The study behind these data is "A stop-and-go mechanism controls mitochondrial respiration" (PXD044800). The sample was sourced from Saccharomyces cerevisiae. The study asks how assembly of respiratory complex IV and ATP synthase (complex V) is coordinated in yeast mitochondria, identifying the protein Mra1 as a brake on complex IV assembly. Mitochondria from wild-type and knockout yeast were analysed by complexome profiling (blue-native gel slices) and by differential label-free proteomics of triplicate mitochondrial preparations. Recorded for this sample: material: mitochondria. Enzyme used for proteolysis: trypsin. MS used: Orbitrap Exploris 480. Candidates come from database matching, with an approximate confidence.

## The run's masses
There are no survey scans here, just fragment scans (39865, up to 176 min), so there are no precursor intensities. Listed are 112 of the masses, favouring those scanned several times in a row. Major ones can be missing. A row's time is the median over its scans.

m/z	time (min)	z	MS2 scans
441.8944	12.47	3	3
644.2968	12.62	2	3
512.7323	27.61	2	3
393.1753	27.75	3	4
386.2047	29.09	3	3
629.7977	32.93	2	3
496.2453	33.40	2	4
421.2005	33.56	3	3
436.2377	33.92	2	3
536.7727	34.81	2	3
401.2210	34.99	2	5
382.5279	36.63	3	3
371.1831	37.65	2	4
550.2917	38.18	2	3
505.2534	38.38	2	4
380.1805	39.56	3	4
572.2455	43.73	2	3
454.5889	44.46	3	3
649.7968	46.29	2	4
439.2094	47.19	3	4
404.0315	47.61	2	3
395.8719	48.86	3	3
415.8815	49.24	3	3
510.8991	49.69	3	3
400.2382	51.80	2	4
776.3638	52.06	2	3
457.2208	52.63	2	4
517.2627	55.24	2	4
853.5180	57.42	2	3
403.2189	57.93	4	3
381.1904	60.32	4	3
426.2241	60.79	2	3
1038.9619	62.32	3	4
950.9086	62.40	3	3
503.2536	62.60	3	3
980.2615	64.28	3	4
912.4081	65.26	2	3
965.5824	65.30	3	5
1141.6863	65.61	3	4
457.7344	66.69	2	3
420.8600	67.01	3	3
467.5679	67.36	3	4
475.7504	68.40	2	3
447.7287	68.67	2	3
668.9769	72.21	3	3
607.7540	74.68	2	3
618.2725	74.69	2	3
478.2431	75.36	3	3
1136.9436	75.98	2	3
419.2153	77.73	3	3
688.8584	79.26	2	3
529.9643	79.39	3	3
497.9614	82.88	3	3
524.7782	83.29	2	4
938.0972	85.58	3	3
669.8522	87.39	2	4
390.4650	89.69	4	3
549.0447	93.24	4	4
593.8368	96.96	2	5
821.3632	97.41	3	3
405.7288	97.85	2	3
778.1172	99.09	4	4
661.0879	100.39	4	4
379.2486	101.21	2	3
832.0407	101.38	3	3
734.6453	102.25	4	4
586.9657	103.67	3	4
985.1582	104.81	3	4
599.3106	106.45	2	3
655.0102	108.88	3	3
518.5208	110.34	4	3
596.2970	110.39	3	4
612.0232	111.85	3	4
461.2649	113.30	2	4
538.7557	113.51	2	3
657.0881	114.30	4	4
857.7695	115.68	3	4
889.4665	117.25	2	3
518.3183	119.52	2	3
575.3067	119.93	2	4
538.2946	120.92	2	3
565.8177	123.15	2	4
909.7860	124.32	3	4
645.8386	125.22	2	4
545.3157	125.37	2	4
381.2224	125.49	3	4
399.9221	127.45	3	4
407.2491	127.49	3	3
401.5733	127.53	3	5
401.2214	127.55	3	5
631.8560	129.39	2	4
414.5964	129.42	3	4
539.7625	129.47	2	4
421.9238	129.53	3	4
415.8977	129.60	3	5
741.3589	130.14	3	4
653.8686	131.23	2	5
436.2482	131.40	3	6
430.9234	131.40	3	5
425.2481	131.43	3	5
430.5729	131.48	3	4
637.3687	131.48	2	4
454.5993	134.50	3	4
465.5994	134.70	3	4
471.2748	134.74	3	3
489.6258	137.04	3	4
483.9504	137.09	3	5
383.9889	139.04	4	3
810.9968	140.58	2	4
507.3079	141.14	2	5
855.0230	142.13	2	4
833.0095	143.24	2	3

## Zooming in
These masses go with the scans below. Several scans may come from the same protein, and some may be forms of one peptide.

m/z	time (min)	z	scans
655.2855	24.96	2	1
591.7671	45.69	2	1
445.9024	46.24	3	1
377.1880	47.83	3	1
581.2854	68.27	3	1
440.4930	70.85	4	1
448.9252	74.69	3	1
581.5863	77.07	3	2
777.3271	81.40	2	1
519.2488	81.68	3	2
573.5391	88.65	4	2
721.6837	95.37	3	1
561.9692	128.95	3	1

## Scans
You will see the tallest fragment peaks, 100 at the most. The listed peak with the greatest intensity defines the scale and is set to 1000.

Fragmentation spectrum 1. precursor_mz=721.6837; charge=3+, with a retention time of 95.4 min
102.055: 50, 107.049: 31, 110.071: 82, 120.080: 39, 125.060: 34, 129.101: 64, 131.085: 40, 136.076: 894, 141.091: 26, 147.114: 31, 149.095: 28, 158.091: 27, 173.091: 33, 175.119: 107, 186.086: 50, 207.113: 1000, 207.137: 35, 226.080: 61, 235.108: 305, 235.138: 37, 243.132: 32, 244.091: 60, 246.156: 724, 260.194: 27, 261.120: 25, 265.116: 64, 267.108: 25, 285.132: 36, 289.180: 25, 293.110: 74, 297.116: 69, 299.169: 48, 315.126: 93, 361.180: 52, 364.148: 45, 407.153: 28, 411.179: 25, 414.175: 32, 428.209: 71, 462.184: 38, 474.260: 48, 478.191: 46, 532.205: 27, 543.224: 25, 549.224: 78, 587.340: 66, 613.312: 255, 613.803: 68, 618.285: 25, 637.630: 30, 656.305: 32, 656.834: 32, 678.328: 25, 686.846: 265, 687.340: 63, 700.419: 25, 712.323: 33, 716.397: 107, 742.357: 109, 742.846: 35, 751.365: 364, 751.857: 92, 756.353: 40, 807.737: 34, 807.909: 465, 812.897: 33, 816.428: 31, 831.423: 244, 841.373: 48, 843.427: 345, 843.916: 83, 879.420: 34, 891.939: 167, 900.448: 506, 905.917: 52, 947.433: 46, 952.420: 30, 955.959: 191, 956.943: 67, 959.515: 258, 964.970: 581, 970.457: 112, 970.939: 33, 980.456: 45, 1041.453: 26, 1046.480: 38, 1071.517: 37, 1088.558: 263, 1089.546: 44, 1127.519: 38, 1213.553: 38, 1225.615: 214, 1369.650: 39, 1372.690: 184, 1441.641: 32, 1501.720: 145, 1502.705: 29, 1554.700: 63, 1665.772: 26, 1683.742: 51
Matched peaks:
* 207.113 = a2
* 136.076 = imm(Y)
* 246.156 = y2
* 964.970 = y16²⁺
* 900.448 = y15²⁺
* 807.909 = y13²⁺
* 751.365 = y12²⁺
* 843.427 = y14²⁺
* 235.108 = b2
* 686.846 = y11²⁺
* 1088.558 = y9
* 959.515 = y8
* 613.312 = y10²⁺
* 831.423 = y7
* 1225.615 = y10
* 955.959 = y16-H2O²⁺
* 1372.690 = y11
* 891.939 = y15-NH3²⁺
* 1501.720 = y12
* 742.357 = y12-H2O²⁺
* 716.397 = y6
* 175.119 = y1
* 110.071 = imm(H)
* 549.224 = b5
* 293.110 = YE internal
* 265.116 = YE-CO internal
* 226.080 = EN-H2O internal
* 244.091 = EN internal
* 361.180 = y3
* 186.086 = NA internal
* 102.055 = imm(E)
* 299.169 = NAI internal
* 478.191 = b4
* 364.148 = b3
* 120.080 = imm(F)
* 285.132 = FH internal
* 742.846 = y12-NH3²⁺
* 414.175 = EFH internal
* 243.132 = IE internal
* 407.153 = YEN internal
* 158.091 = y1-NH3
* 532.205 = b5-NH3
* 678.328 = y11-NH3²⁺
* 267.108 = HE internal
Peptide call: AYENAIEFHEKDELLDAR - 99%

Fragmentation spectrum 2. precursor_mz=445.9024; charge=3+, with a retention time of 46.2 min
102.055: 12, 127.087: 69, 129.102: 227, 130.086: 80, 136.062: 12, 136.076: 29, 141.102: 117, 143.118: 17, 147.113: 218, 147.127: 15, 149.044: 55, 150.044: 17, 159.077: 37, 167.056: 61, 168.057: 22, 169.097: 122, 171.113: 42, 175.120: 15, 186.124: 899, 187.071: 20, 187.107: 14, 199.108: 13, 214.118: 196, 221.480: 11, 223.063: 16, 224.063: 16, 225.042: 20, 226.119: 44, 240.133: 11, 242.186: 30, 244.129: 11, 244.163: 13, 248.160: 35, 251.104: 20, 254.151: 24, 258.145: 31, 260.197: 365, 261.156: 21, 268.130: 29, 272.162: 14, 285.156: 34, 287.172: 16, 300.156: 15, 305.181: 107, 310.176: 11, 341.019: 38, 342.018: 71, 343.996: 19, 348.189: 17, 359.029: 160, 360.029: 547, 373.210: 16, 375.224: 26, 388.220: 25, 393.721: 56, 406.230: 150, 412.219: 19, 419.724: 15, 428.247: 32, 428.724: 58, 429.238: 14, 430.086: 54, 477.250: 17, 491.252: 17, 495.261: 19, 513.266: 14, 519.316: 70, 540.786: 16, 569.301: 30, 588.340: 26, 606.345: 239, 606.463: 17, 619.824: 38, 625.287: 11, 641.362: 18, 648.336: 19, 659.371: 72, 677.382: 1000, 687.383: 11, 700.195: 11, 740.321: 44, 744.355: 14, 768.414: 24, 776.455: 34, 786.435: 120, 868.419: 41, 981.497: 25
Matched peaks:
* 129.102 = y1-H2O
* 147.113 = y1
* 130.086 = y1-NH3
* 740.321 = y6
* 171.113 = a2
* 868.419 = y7
* 619.824 = y11²⁺
* 569.301 = y10²⁺
* 136.076 = imm(Y)
* 981.497 = y8
* 261.156 = y2
* 348.189 = y3
* 491.252 = y8²⁺
* 540.786 = y9²⁺
* 199.108 = b2
* 625.287 = y5
* 244.129 = y2-NH3
Peptide call: PTGVLKDNYSNK - 90%

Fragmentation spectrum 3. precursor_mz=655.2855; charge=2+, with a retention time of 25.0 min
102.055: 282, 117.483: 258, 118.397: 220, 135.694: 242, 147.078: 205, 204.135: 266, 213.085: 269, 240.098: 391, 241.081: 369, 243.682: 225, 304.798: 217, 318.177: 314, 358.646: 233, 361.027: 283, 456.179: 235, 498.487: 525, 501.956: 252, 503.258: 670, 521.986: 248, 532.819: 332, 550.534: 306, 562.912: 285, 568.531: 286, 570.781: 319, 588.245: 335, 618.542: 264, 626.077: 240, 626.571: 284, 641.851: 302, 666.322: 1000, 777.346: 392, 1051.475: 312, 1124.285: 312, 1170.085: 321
Matched peaks:
* 666.322 = y6
* 503.258 = y5
* 777.346 = y7-NH3
* 241.081 = b2-H2O
* 318.177 = y3
* 1051.475 = y9
* 102.055 = a1
* 204.135 = y2
Peptide call: EEEQQYGQNGK - 99%

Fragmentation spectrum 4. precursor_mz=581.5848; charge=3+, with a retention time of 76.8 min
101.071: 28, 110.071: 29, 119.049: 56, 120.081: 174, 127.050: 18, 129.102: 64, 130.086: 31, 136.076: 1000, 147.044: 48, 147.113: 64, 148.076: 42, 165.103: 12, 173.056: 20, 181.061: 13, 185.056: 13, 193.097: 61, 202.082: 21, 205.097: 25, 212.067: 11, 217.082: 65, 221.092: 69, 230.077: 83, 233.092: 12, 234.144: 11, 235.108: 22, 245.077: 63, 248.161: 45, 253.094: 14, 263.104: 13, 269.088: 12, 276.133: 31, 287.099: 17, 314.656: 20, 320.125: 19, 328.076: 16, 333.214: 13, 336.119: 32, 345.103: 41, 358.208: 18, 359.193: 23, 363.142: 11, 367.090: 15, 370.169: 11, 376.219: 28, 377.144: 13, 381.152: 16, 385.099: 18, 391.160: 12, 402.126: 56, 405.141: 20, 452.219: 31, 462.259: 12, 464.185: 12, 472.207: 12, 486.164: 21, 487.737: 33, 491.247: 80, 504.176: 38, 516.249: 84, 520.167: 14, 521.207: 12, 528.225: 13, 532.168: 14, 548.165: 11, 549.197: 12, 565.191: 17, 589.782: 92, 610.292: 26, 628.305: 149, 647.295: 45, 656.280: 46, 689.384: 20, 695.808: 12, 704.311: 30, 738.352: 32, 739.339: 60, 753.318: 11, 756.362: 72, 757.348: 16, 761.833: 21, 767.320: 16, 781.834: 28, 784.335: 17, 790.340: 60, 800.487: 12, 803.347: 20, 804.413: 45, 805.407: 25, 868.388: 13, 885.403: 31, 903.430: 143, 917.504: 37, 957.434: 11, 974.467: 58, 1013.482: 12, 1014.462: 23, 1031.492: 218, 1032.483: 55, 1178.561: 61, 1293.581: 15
Matched peaks:
* 136.076 = imm(Y)
* 1031.492 = y9
* 120.081 = imm(F)
* 628.305 = y5
* 903.430 = y7
* 589.782 = y10²⁺
* 516.249 = y9²⁺
* 230.077 = DN internal
* 491.247 = y4
* 756.362 = y6
* 221.092 = b2
* 129.102 = y1-H2O
* 147.113 = y1
* 193.097 = a2
* 1178.561 = y10
* 739.339 = y6-NH3
* 790.340 = y14²⁺
* 974.467 = y8
* 402.126 = GDND internal
* 647.295 = y11²⁺
* 248.161 = y2
* 345.103 = DND internal
* 487.737 = y8²⁺
* 738.352 = y6-H2O
* 336.119 = b3
* 130.086 = y1-NH3
* 276.133 = FQ internal
* 452.219 = y7²⁺
* 704.311 = y12²⁺
* 110.071 = imm(H)
* 101.071 = imm(Q)
* 781.834 = y14-NH3²⁺
* 376.219 = y3
* 610.292 = y5-H2O
* 205.097 = FG internal
* 1014.462 = y9-NH3
* 359.193 = y3-NH3
* 235.108 = DF-CO internal
* 202.082 = DN-CO internal
* 761.833 = y13²⁺
* 314.656 = y5²⁺
* 173.056 = GD internal
* 320.125 = DFG internal
* 358.208 = y3-H2O
* 287.099 = GDN internal
* 565.191 = b5
* 381.152 = QHD internal
* 1293.581 = y11
* 253.094 = HD internal
* 263.104 = DF internal
* 377.144 = NDF internal
* 695.808 = y12-NH3²⁺
* 1013.482 = y9-H2O
* 391.160 = DFGA internal
* 753.318 = y13-NH3²⁺
* 548.165 = b5-NH3
* 957.434 = y8-NH3
* 370.169 = y6-NH3²⁺
Peptide call: YGDNDFGAFQHDQTK - 99%
Further peaks fit a co-eluting peptide: DELDNIEVSK/2 at m/z 581.29, with y2 234.144, b2 245.077, y3 333.214, y4 462.259, y6 689.384, y7 804.413

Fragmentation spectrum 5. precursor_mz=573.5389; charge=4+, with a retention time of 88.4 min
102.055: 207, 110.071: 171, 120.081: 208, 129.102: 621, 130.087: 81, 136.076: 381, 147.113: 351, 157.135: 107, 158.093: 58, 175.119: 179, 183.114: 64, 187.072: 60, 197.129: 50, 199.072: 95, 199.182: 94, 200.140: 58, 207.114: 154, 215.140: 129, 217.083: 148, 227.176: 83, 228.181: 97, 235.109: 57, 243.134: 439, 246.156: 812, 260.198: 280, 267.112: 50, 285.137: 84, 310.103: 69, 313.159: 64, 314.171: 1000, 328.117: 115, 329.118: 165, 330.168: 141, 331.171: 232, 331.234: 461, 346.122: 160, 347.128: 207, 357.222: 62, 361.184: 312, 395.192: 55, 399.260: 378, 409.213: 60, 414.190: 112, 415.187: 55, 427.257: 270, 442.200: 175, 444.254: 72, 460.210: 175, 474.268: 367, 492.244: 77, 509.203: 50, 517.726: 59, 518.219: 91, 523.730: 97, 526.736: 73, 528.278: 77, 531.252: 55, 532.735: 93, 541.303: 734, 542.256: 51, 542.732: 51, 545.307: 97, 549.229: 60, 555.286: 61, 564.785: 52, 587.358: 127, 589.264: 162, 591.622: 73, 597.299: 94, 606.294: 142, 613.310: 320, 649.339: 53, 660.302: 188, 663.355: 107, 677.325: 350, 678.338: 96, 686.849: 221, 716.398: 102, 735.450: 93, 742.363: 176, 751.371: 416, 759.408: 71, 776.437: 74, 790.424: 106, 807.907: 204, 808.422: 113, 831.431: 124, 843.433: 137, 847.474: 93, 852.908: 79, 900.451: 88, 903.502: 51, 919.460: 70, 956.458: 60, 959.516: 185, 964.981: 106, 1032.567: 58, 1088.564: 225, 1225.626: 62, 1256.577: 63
Compared with scan 1, the neutral mass is about 128.10 Da heavier. Shared peaks include scan 1's y10, y10²⁺, y11²⁺, y12²⁺, y13²⁺, y14²⁺, y15²⁺ and y16²⁺. Moved by the same mass: that scan's b3 to 492.244 (b4 here), b4 to 606.294 (b5 here), b5 to 677.325 (b6 here).
Matched peaks:
* 314.171 = AIE internal
* 246.156 = y2
* 751.371 = y12²⁺
* 136.076 = imm(Y)
* 474.268 = y4
* 677.325 = b6
* 613.310 = y10²⁺
* 361.184 = y3
* 1088.564 = y9
* 686.849 = y11²⁺
* 120.081 = imm(F)
* 102.055 = imm(E)
* 807.907 = y13²⁺
* 660.302 = b6-NH3
* 959.516 = y8
* 175.119 = y1
* 742.363 = y12-H2O²⁺
* 110.071 = imm(H)
* 589.264 = b5-NH3
* 606.294 = b5
* 843.433 = y14²⁺
* 587.358 = y5
* 831.431 = y7
* 790.424 = b7
* 964.981 = y16²⁺
* 716.398 = y6
* 678.338 = y11-NH3²⁺
* 900.451 = y15²⁺
* 852.908 = b14²⁺
* 492.244 = b4
* 919.460 = b8
* 183.114 = b2-NH3
* 1225.626 = y10
* 409.213 = y10³⁺
* 956.458 = y16-NH3²⁺
* 158.093 = y1-NH3
* 200.140 = b2
Peptide call: KAYENAIEFHEKDELLDAR - 99%

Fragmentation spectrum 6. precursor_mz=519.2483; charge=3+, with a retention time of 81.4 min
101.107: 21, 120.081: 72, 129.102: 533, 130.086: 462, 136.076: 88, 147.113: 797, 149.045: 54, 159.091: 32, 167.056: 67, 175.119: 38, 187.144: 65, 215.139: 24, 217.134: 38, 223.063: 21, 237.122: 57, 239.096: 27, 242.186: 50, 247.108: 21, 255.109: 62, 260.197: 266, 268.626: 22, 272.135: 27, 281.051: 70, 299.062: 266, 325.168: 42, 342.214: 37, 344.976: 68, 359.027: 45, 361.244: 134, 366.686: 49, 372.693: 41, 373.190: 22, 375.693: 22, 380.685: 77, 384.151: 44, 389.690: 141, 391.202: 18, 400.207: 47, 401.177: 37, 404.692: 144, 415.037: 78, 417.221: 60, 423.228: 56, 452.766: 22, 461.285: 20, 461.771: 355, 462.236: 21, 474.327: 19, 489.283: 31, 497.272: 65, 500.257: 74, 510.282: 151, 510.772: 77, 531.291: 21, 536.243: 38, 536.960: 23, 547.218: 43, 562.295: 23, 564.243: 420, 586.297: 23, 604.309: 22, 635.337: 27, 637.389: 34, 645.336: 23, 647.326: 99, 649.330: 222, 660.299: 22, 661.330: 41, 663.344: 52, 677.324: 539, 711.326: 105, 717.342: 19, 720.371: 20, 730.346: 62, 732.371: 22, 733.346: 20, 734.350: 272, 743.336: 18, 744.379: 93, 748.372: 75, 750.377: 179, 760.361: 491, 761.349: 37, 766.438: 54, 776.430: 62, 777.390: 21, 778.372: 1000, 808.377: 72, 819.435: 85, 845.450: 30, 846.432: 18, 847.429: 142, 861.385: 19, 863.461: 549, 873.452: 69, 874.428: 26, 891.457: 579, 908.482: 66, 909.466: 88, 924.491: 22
Matched peaks: -
Peptide call: not identified

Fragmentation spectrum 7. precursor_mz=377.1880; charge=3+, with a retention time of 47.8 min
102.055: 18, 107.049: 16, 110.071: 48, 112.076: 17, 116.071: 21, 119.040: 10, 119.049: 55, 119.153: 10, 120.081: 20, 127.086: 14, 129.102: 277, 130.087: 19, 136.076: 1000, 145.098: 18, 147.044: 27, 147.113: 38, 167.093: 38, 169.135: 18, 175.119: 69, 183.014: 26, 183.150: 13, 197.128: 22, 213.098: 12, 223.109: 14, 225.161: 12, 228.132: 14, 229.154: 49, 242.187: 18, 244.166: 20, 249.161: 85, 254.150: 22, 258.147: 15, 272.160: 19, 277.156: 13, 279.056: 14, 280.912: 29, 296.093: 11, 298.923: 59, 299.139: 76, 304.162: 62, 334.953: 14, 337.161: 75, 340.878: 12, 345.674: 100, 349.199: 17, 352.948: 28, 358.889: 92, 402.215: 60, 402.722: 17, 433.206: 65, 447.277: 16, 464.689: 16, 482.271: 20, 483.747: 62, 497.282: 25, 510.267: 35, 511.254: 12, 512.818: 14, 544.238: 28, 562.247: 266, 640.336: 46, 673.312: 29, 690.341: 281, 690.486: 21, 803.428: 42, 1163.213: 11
Matched peaks:
* 136.076 = imm(Y)
* 690.341 = y5
* 562.247 = y4
* 345.674 = y5²⁺
* 249.161 = YL-CO internal
* 299.139 = a2
* 337.161 = y5-NH3²⁺
* 175.119 = y1
* 433.206 = y3
* 483.747 = y7²⁺
* 304.162 = y2
* 402.215 = y6²⁺
* 803.428 = y6
* 673.312 = y5-NH3
* 544.238 = y4-H2O
* 102.055 = imm(E)
* 242.187 = LK internal
* 258.147 = KE internal
* 277.156 = YL internal
Peptide call: YYLKEEER - 99%

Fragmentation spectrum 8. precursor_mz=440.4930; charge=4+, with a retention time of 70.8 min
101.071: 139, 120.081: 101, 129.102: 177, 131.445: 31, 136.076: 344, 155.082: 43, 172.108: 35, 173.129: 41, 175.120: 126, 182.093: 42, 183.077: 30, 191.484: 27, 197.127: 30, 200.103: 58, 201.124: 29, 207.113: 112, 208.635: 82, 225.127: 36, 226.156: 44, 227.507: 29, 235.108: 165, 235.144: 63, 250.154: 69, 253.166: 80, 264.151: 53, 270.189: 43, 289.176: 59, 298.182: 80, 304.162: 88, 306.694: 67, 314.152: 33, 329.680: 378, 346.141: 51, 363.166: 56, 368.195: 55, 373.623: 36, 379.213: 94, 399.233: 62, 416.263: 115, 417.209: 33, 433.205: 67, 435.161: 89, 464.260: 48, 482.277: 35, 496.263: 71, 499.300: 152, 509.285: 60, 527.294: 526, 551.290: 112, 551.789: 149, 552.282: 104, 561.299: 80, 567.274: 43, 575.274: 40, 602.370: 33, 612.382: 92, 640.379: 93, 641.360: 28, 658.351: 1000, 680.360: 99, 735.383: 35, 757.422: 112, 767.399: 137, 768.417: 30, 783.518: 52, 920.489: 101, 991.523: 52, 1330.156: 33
Matched peaks:
* 658.351 = y5
* 527.294 = b4
* 329.680 = y5²⁺
* 136.076 = imm(Y)
* 235.108 = AY internal
* 499.300 = a4
* 551.789 = y9-H2O²⁺ 13C
* 101.071 = imm(Q)
* 175.120 = y1
* 551.290 = y9-H2O²⁺
* 757.422 = y6
* 207.113 = AY-CO internal
* 920.489 = y7
* 379.213 = y6²⁺
* 640.379 = b5
* 612.382 = a5
* 304.162 = y2
* 561.299 = y4
* 253.166 = b2-NH3
* 496.263 = y8²⁺
* 433.205 = y3
* 399.233 = b3
* 509.285 = b4-H2O
* 200.103 = QA internal
* 363.166 = QAY internal
* 264.151 = b4²⁺
* 991.523 = y8
* 226.156 = PK internal
* 172.108 = QA-CO internal
* 197.127 = VP internal
Peptide call: IREQIQAYVPKEER - 99%

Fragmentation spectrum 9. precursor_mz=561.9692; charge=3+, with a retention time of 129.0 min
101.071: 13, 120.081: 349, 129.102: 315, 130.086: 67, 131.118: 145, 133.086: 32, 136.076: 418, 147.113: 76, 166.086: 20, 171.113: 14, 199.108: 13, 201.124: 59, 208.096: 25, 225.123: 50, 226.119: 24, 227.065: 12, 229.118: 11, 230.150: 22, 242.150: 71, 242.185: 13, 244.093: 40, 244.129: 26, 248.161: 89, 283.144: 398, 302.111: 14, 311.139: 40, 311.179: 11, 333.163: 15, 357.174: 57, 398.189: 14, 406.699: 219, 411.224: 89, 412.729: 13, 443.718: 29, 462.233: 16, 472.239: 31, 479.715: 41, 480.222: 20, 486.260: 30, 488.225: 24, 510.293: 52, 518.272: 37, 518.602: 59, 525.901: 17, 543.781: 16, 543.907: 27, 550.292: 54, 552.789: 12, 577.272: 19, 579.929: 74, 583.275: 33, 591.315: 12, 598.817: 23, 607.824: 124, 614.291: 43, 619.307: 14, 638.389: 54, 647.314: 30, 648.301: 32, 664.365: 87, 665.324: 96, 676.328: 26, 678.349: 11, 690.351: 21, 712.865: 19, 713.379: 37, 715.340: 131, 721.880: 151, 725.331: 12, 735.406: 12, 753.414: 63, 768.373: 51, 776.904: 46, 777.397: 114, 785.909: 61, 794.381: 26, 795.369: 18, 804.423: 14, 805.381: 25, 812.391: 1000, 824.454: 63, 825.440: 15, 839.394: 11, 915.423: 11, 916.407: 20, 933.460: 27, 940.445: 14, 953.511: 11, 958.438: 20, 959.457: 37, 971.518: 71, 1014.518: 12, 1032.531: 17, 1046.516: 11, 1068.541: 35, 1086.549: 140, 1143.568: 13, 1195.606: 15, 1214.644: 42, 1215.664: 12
Matched peaks: -
Peptide call: not identified

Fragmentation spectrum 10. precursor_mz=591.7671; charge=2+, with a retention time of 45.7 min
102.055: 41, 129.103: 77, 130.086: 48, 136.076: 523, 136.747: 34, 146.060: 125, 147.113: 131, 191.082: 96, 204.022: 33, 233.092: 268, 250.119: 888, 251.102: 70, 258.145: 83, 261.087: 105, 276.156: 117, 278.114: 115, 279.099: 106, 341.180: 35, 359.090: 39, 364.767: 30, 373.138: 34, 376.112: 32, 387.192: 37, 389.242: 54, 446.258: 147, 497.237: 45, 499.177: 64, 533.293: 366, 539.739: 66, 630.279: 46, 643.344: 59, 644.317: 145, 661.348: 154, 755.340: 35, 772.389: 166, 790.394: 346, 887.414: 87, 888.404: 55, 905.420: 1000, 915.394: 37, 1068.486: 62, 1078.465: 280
Matched peaks:
* 905.420 = y8
* 250.119 = a2
* 136.076 = imm(Y)
* 533.293 = y5
* 790.394 = y7
* 772.389 = y7-H2O
* 661.348 = y6
* 446.258 = y4
* 644.317 = y6-NH3
* 147.113 = y1
* 276.156 = y2
* 278.114 = b2
* 279.099 = YD internal
* 261.087 = b2-NH3
* 887.414 = y8-H2O
* 258.145 = y2-H2O
* 129.103 = y1-H2O
* 251.102 = YD-CO internal
* 1068.486 = y9
* 643.344 = y6-H2O
* 888.404 = y8-NH3
* 389.242 = y3
* 130.086 = y1-NH3
* 102.055 = imm(E)
* 387.192 = y7-NH3²⁺
* 373.138 = DEQ internal
* 376.112 = b3-NH3
Peptide call: NYDEQSGLEK - 99%

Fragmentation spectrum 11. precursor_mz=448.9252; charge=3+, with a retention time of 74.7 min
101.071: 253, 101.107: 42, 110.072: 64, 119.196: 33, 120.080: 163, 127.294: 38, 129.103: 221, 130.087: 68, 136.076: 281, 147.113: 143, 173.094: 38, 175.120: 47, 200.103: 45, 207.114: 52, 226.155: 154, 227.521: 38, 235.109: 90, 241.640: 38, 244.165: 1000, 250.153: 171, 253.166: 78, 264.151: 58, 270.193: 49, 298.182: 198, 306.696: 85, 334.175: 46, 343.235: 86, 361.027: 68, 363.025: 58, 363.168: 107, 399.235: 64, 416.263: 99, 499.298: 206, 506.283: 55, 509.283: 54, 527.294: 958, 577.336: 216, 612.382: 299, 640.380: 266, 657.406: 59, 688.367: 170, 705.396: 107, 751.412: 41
Compared with scan 8, the neutral mass is about 414.19 Da lighter. The peaks in common include scan 8's b3, b4, b4²⁺ and b5. Shifted by that mass: that scan's y4 to 147.113 (y1 here), y5 to 244.165 (y2 here), y6 to 343.235 (y3 here), y8 to 577.336 (y5 here).
Matched peaks:
* 244.165 = y2
* 527.294 = b4
* 612.382 = a5
* 136.076 = imm(Y)
* 640.380 = b5
* 101.071 = imm(Q)
* 129.103 = y1-H2O
* 577.336 = y5
* 499.298 = a4
* 688.367 = y6-NH3
* 226.155 = y2-H2O
* 147.113 = y1
* 705.396 = y6
* 363.168 = QAY internal
* 235.109 = AY internal
* 343.235 = y3
* 253.166 = b2-NH3
* 130.087 = y1-NH3
* 399.235 = b3
* 264.151 = b4²⁺
* 509.283 = b4-H2O
* 207.114 = AY-CO internal
* 270.193 = b2
* 334.175 = AYV internal
* 200.103 = QA internal
* 101.107 = imm(K)
* 751.412 = b6-NH3
Peptide call: IREQIQAYVPK - 99%

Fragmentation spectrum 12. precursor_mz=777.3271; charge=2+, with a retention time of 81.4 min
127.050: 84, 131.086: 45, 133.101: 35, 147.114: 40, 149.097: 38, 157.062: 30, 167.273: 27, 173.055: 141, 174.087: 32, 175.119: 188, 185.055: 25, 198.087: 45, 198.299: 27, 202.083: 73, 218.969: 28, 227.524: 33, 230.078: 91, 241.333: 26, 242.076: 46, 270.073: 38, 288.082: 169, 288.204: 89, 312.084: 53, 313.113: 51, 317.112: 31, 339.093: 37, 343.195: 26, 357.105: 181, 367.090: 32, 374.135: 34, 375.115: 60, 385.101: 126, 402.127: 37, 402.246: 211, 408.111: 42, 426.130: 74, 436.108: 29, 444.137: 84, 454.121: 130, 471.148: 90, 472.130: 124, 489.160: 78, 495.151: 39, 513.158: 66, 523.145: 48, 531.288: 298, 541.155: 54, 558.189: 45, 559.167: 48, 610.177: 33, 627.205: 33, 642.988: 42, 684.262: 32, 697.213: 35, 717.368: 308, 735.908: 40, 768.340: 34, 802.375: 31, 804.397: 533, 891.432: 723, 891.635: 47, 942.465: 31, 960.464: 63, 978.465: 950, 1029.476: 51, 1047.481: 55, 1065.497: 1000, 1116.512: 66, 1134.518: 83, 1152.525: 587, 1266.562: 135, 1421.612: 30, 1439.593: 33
Matched peaks:
* 1065.497 = y9
* 978.465 = y8
* 891.432 = y7
* 1152.525 = y10
* 804.397 = y6
* 717.368 = y5
* 531.288 = y4
* 402.246 = y3
* 175.119 = y1
* 288.082 = b3
* 173.055 = b2
* 1266.562 = y11
* 385.101 = b4-NH3
* 472.130 = b5-NH3
* 230.078 = DN internal
* 471.148 = b5-H2O
* 288.204 = y2
* 1134.518 = y10-H2O
* 489.160 = b5
* 202.083 = NS internal
* 960.464 = y8-H2O
* 1047.481 = y9-H2O
* 559.167 = b6-NH3
* 270.073 = b3-H2O
* 402.127 = b4
* 174.087 = NS-CO internal
* 317.112 = DNS internal
Peptide call: N(deam)GDNSSSSSWENIR - 90%

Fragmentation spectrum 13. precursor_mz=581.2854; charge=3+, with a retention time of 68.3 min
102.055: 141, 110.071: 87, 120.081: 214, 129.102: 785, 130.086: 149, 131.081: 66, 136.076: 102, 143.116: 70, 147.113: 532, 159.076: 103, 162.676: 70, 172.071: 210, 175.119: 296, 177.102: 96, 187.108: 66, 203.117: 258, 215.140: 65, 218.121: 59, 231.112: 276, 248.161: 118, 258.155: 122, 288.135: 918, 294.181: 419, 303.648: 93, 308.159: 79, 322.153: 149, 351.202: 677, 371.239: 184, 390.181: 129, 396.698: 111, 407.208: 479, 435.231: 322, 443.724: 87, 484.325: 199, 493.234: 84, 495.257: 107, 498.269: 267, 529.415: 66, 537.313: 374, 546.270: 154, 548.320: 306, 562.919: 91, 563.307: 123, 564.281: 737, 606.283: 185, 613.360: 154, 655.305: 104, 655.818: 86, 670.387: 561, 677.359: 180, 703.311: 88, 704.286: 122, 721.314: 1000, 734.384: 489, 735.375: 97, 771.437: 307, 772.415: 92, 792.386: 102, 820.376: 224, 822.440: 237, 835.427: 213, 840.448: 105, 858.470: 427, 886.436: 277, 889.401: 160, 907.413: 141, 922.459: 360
Matched peaks:
* 721.314 = b6
* 670.387 = y6-CH4SO
* 734.384 = y6
* 922.459 = y8
* 435.231 = y3
* 548.320 = y4
* 175.119 = y1
* 820.376 = b7
* 835.427 = y7
* 484.325 = y4-CH4SO
* 606.283 = b5
* 371.239 = y3-CH4SO
* 677.359 = y5
* 889.401 = b8-H2O
* 613.360 = y5-CH4SO
* 322.153 = y2
* 102.055 = imm(E)
* 907.413 = b8
* 704.286 = b6-NH3
* 258.155 = y2-CH4SO
* 792.386 = a7
* 136.076 = imm(Y)
* 303.648 = b5²⁺
* 703.311 = b6-H2O
* 218.121 = y3²⁺
Peptide call: KYEGQDVSTGEIIM(ox)R - 99%

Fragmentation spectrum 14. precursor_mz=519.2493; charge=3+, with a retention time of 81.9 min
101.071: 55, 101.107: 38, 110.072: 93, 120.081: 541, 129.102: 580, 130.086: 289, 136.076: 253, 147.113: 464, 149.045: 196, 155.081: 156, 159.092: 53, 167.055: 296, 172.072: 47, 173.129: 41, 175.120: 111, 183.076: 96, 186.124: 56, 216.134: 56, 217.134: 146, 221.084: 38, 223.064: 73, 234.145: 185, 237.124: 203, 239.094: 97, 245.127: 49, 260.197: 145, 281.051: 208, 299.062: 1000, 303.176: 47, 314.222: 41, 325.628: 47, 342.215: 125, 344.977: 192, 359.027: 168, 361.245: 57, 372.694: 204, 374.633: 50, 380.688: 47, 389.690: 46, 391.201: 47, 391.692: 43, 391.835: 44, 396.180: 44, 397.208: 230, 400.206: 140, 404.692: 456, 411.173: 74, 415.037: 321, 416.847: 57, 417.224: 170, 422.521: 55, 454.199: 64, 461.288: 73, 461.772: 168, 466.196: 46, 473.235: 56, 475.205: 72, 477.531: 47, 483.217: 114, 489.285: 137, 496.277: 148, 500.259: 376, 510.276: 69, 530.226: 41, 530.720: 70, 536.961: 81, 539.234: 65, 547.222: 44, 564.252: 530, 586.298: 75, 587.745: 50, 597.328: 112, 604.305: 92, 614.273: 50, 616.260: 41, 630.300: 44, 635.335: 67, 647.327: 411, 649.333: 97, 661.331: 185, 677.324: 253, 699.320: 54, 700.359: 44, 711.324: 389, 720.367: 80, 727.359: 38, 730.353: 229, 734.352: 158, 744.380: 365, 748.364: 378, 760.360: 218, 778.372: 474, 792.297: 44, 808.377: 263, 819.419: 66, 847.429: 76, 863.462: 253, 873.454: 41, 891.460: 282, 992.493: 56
Matched peaks:
* 120.081 = imm(F)
* 564.252 = y4
* 778.372 = parent²⁺
* 404.692 = y6²⁺
* 647.327 = y5-CH4SO
* 711.324 = y5
* 748.364 = b8
* 500.259 = y4-CH4SO
* 744.380 = y6-CH4SO
* 808.377 = y6
* 730.353 = b8-H2O
* 372.694 = y6-CH4SO²⁺
* 661.331 = b7
* 417.224 = y3
* 489.285 = b5
* 342.215 = b4
* 175.120 = y1
* 604.305 = b6
* 720.367 = a8
* 586.298 = b6-H2O
* 461.288 = a5
* 992.493 = b10
* 186.124 = b2
* 101.071 = imm(Q)
* 303.176 = y2
* 547.222 = y4-NH3
* 396.180 = y6-NH3²⁺
* 314.222 = a4
* 101.107 = a1
Peptide call: KGGVFN(deam)GSPFM(ox)NQR - 98%

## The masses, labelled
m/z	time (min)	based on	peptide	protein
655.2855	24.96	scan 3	EEEQQYGQNGK	YIL077C
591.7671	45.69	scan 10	NYDEQSGLEK	SCO2
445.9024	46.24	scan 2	PTGVLKDNYSNK	YIL077C
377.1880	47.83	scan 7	YYLKEEER	MRP7
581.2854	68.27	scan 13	KYEGQDVSTGEIIM(ox)R	MRP7
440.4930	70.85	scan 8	IREQIQAYVPKEER	SCO2
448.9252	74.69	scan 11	IREQIQAYVPK	SCO2
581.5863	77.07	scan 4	YGDNDFGAFQHDQTK	YIL077C
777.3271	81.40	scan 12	N(deam)GDNSSSSSWENIR	YIL077C
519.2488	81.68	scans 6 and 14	KGGVFN(deam)GSPFM(ox)NQR	YIL077C
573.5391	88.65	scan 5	KAYENAIEFHEKDELLDAR	YIL077C
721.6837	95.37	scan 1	AYENAIEFHEKDELLDAR	YIL077C
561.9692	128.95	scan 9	unlabelled	-

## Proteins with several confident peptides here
- Scans 1, 2, 3, 4, 5, 12 and 14: 7 peptides of PUP1 protein homolog (YIL077C, P40508). These scans cover residues 5-15, 31-49, 128-154, 204-217 and 252-265 of its 320 residues.
- Scans 7 and 13: 2 peptides of Large ribosomal subunit protein bL27m (MRP7, P12687). These scans cover residues 51-65 and 220-227 of its 371 residues.
- Scans 8, 10 and 11: 3 peptides of Protein SCO2, mitochondrial (SCO2, P38072). These scans cover residues 265-288 of its 301 residues.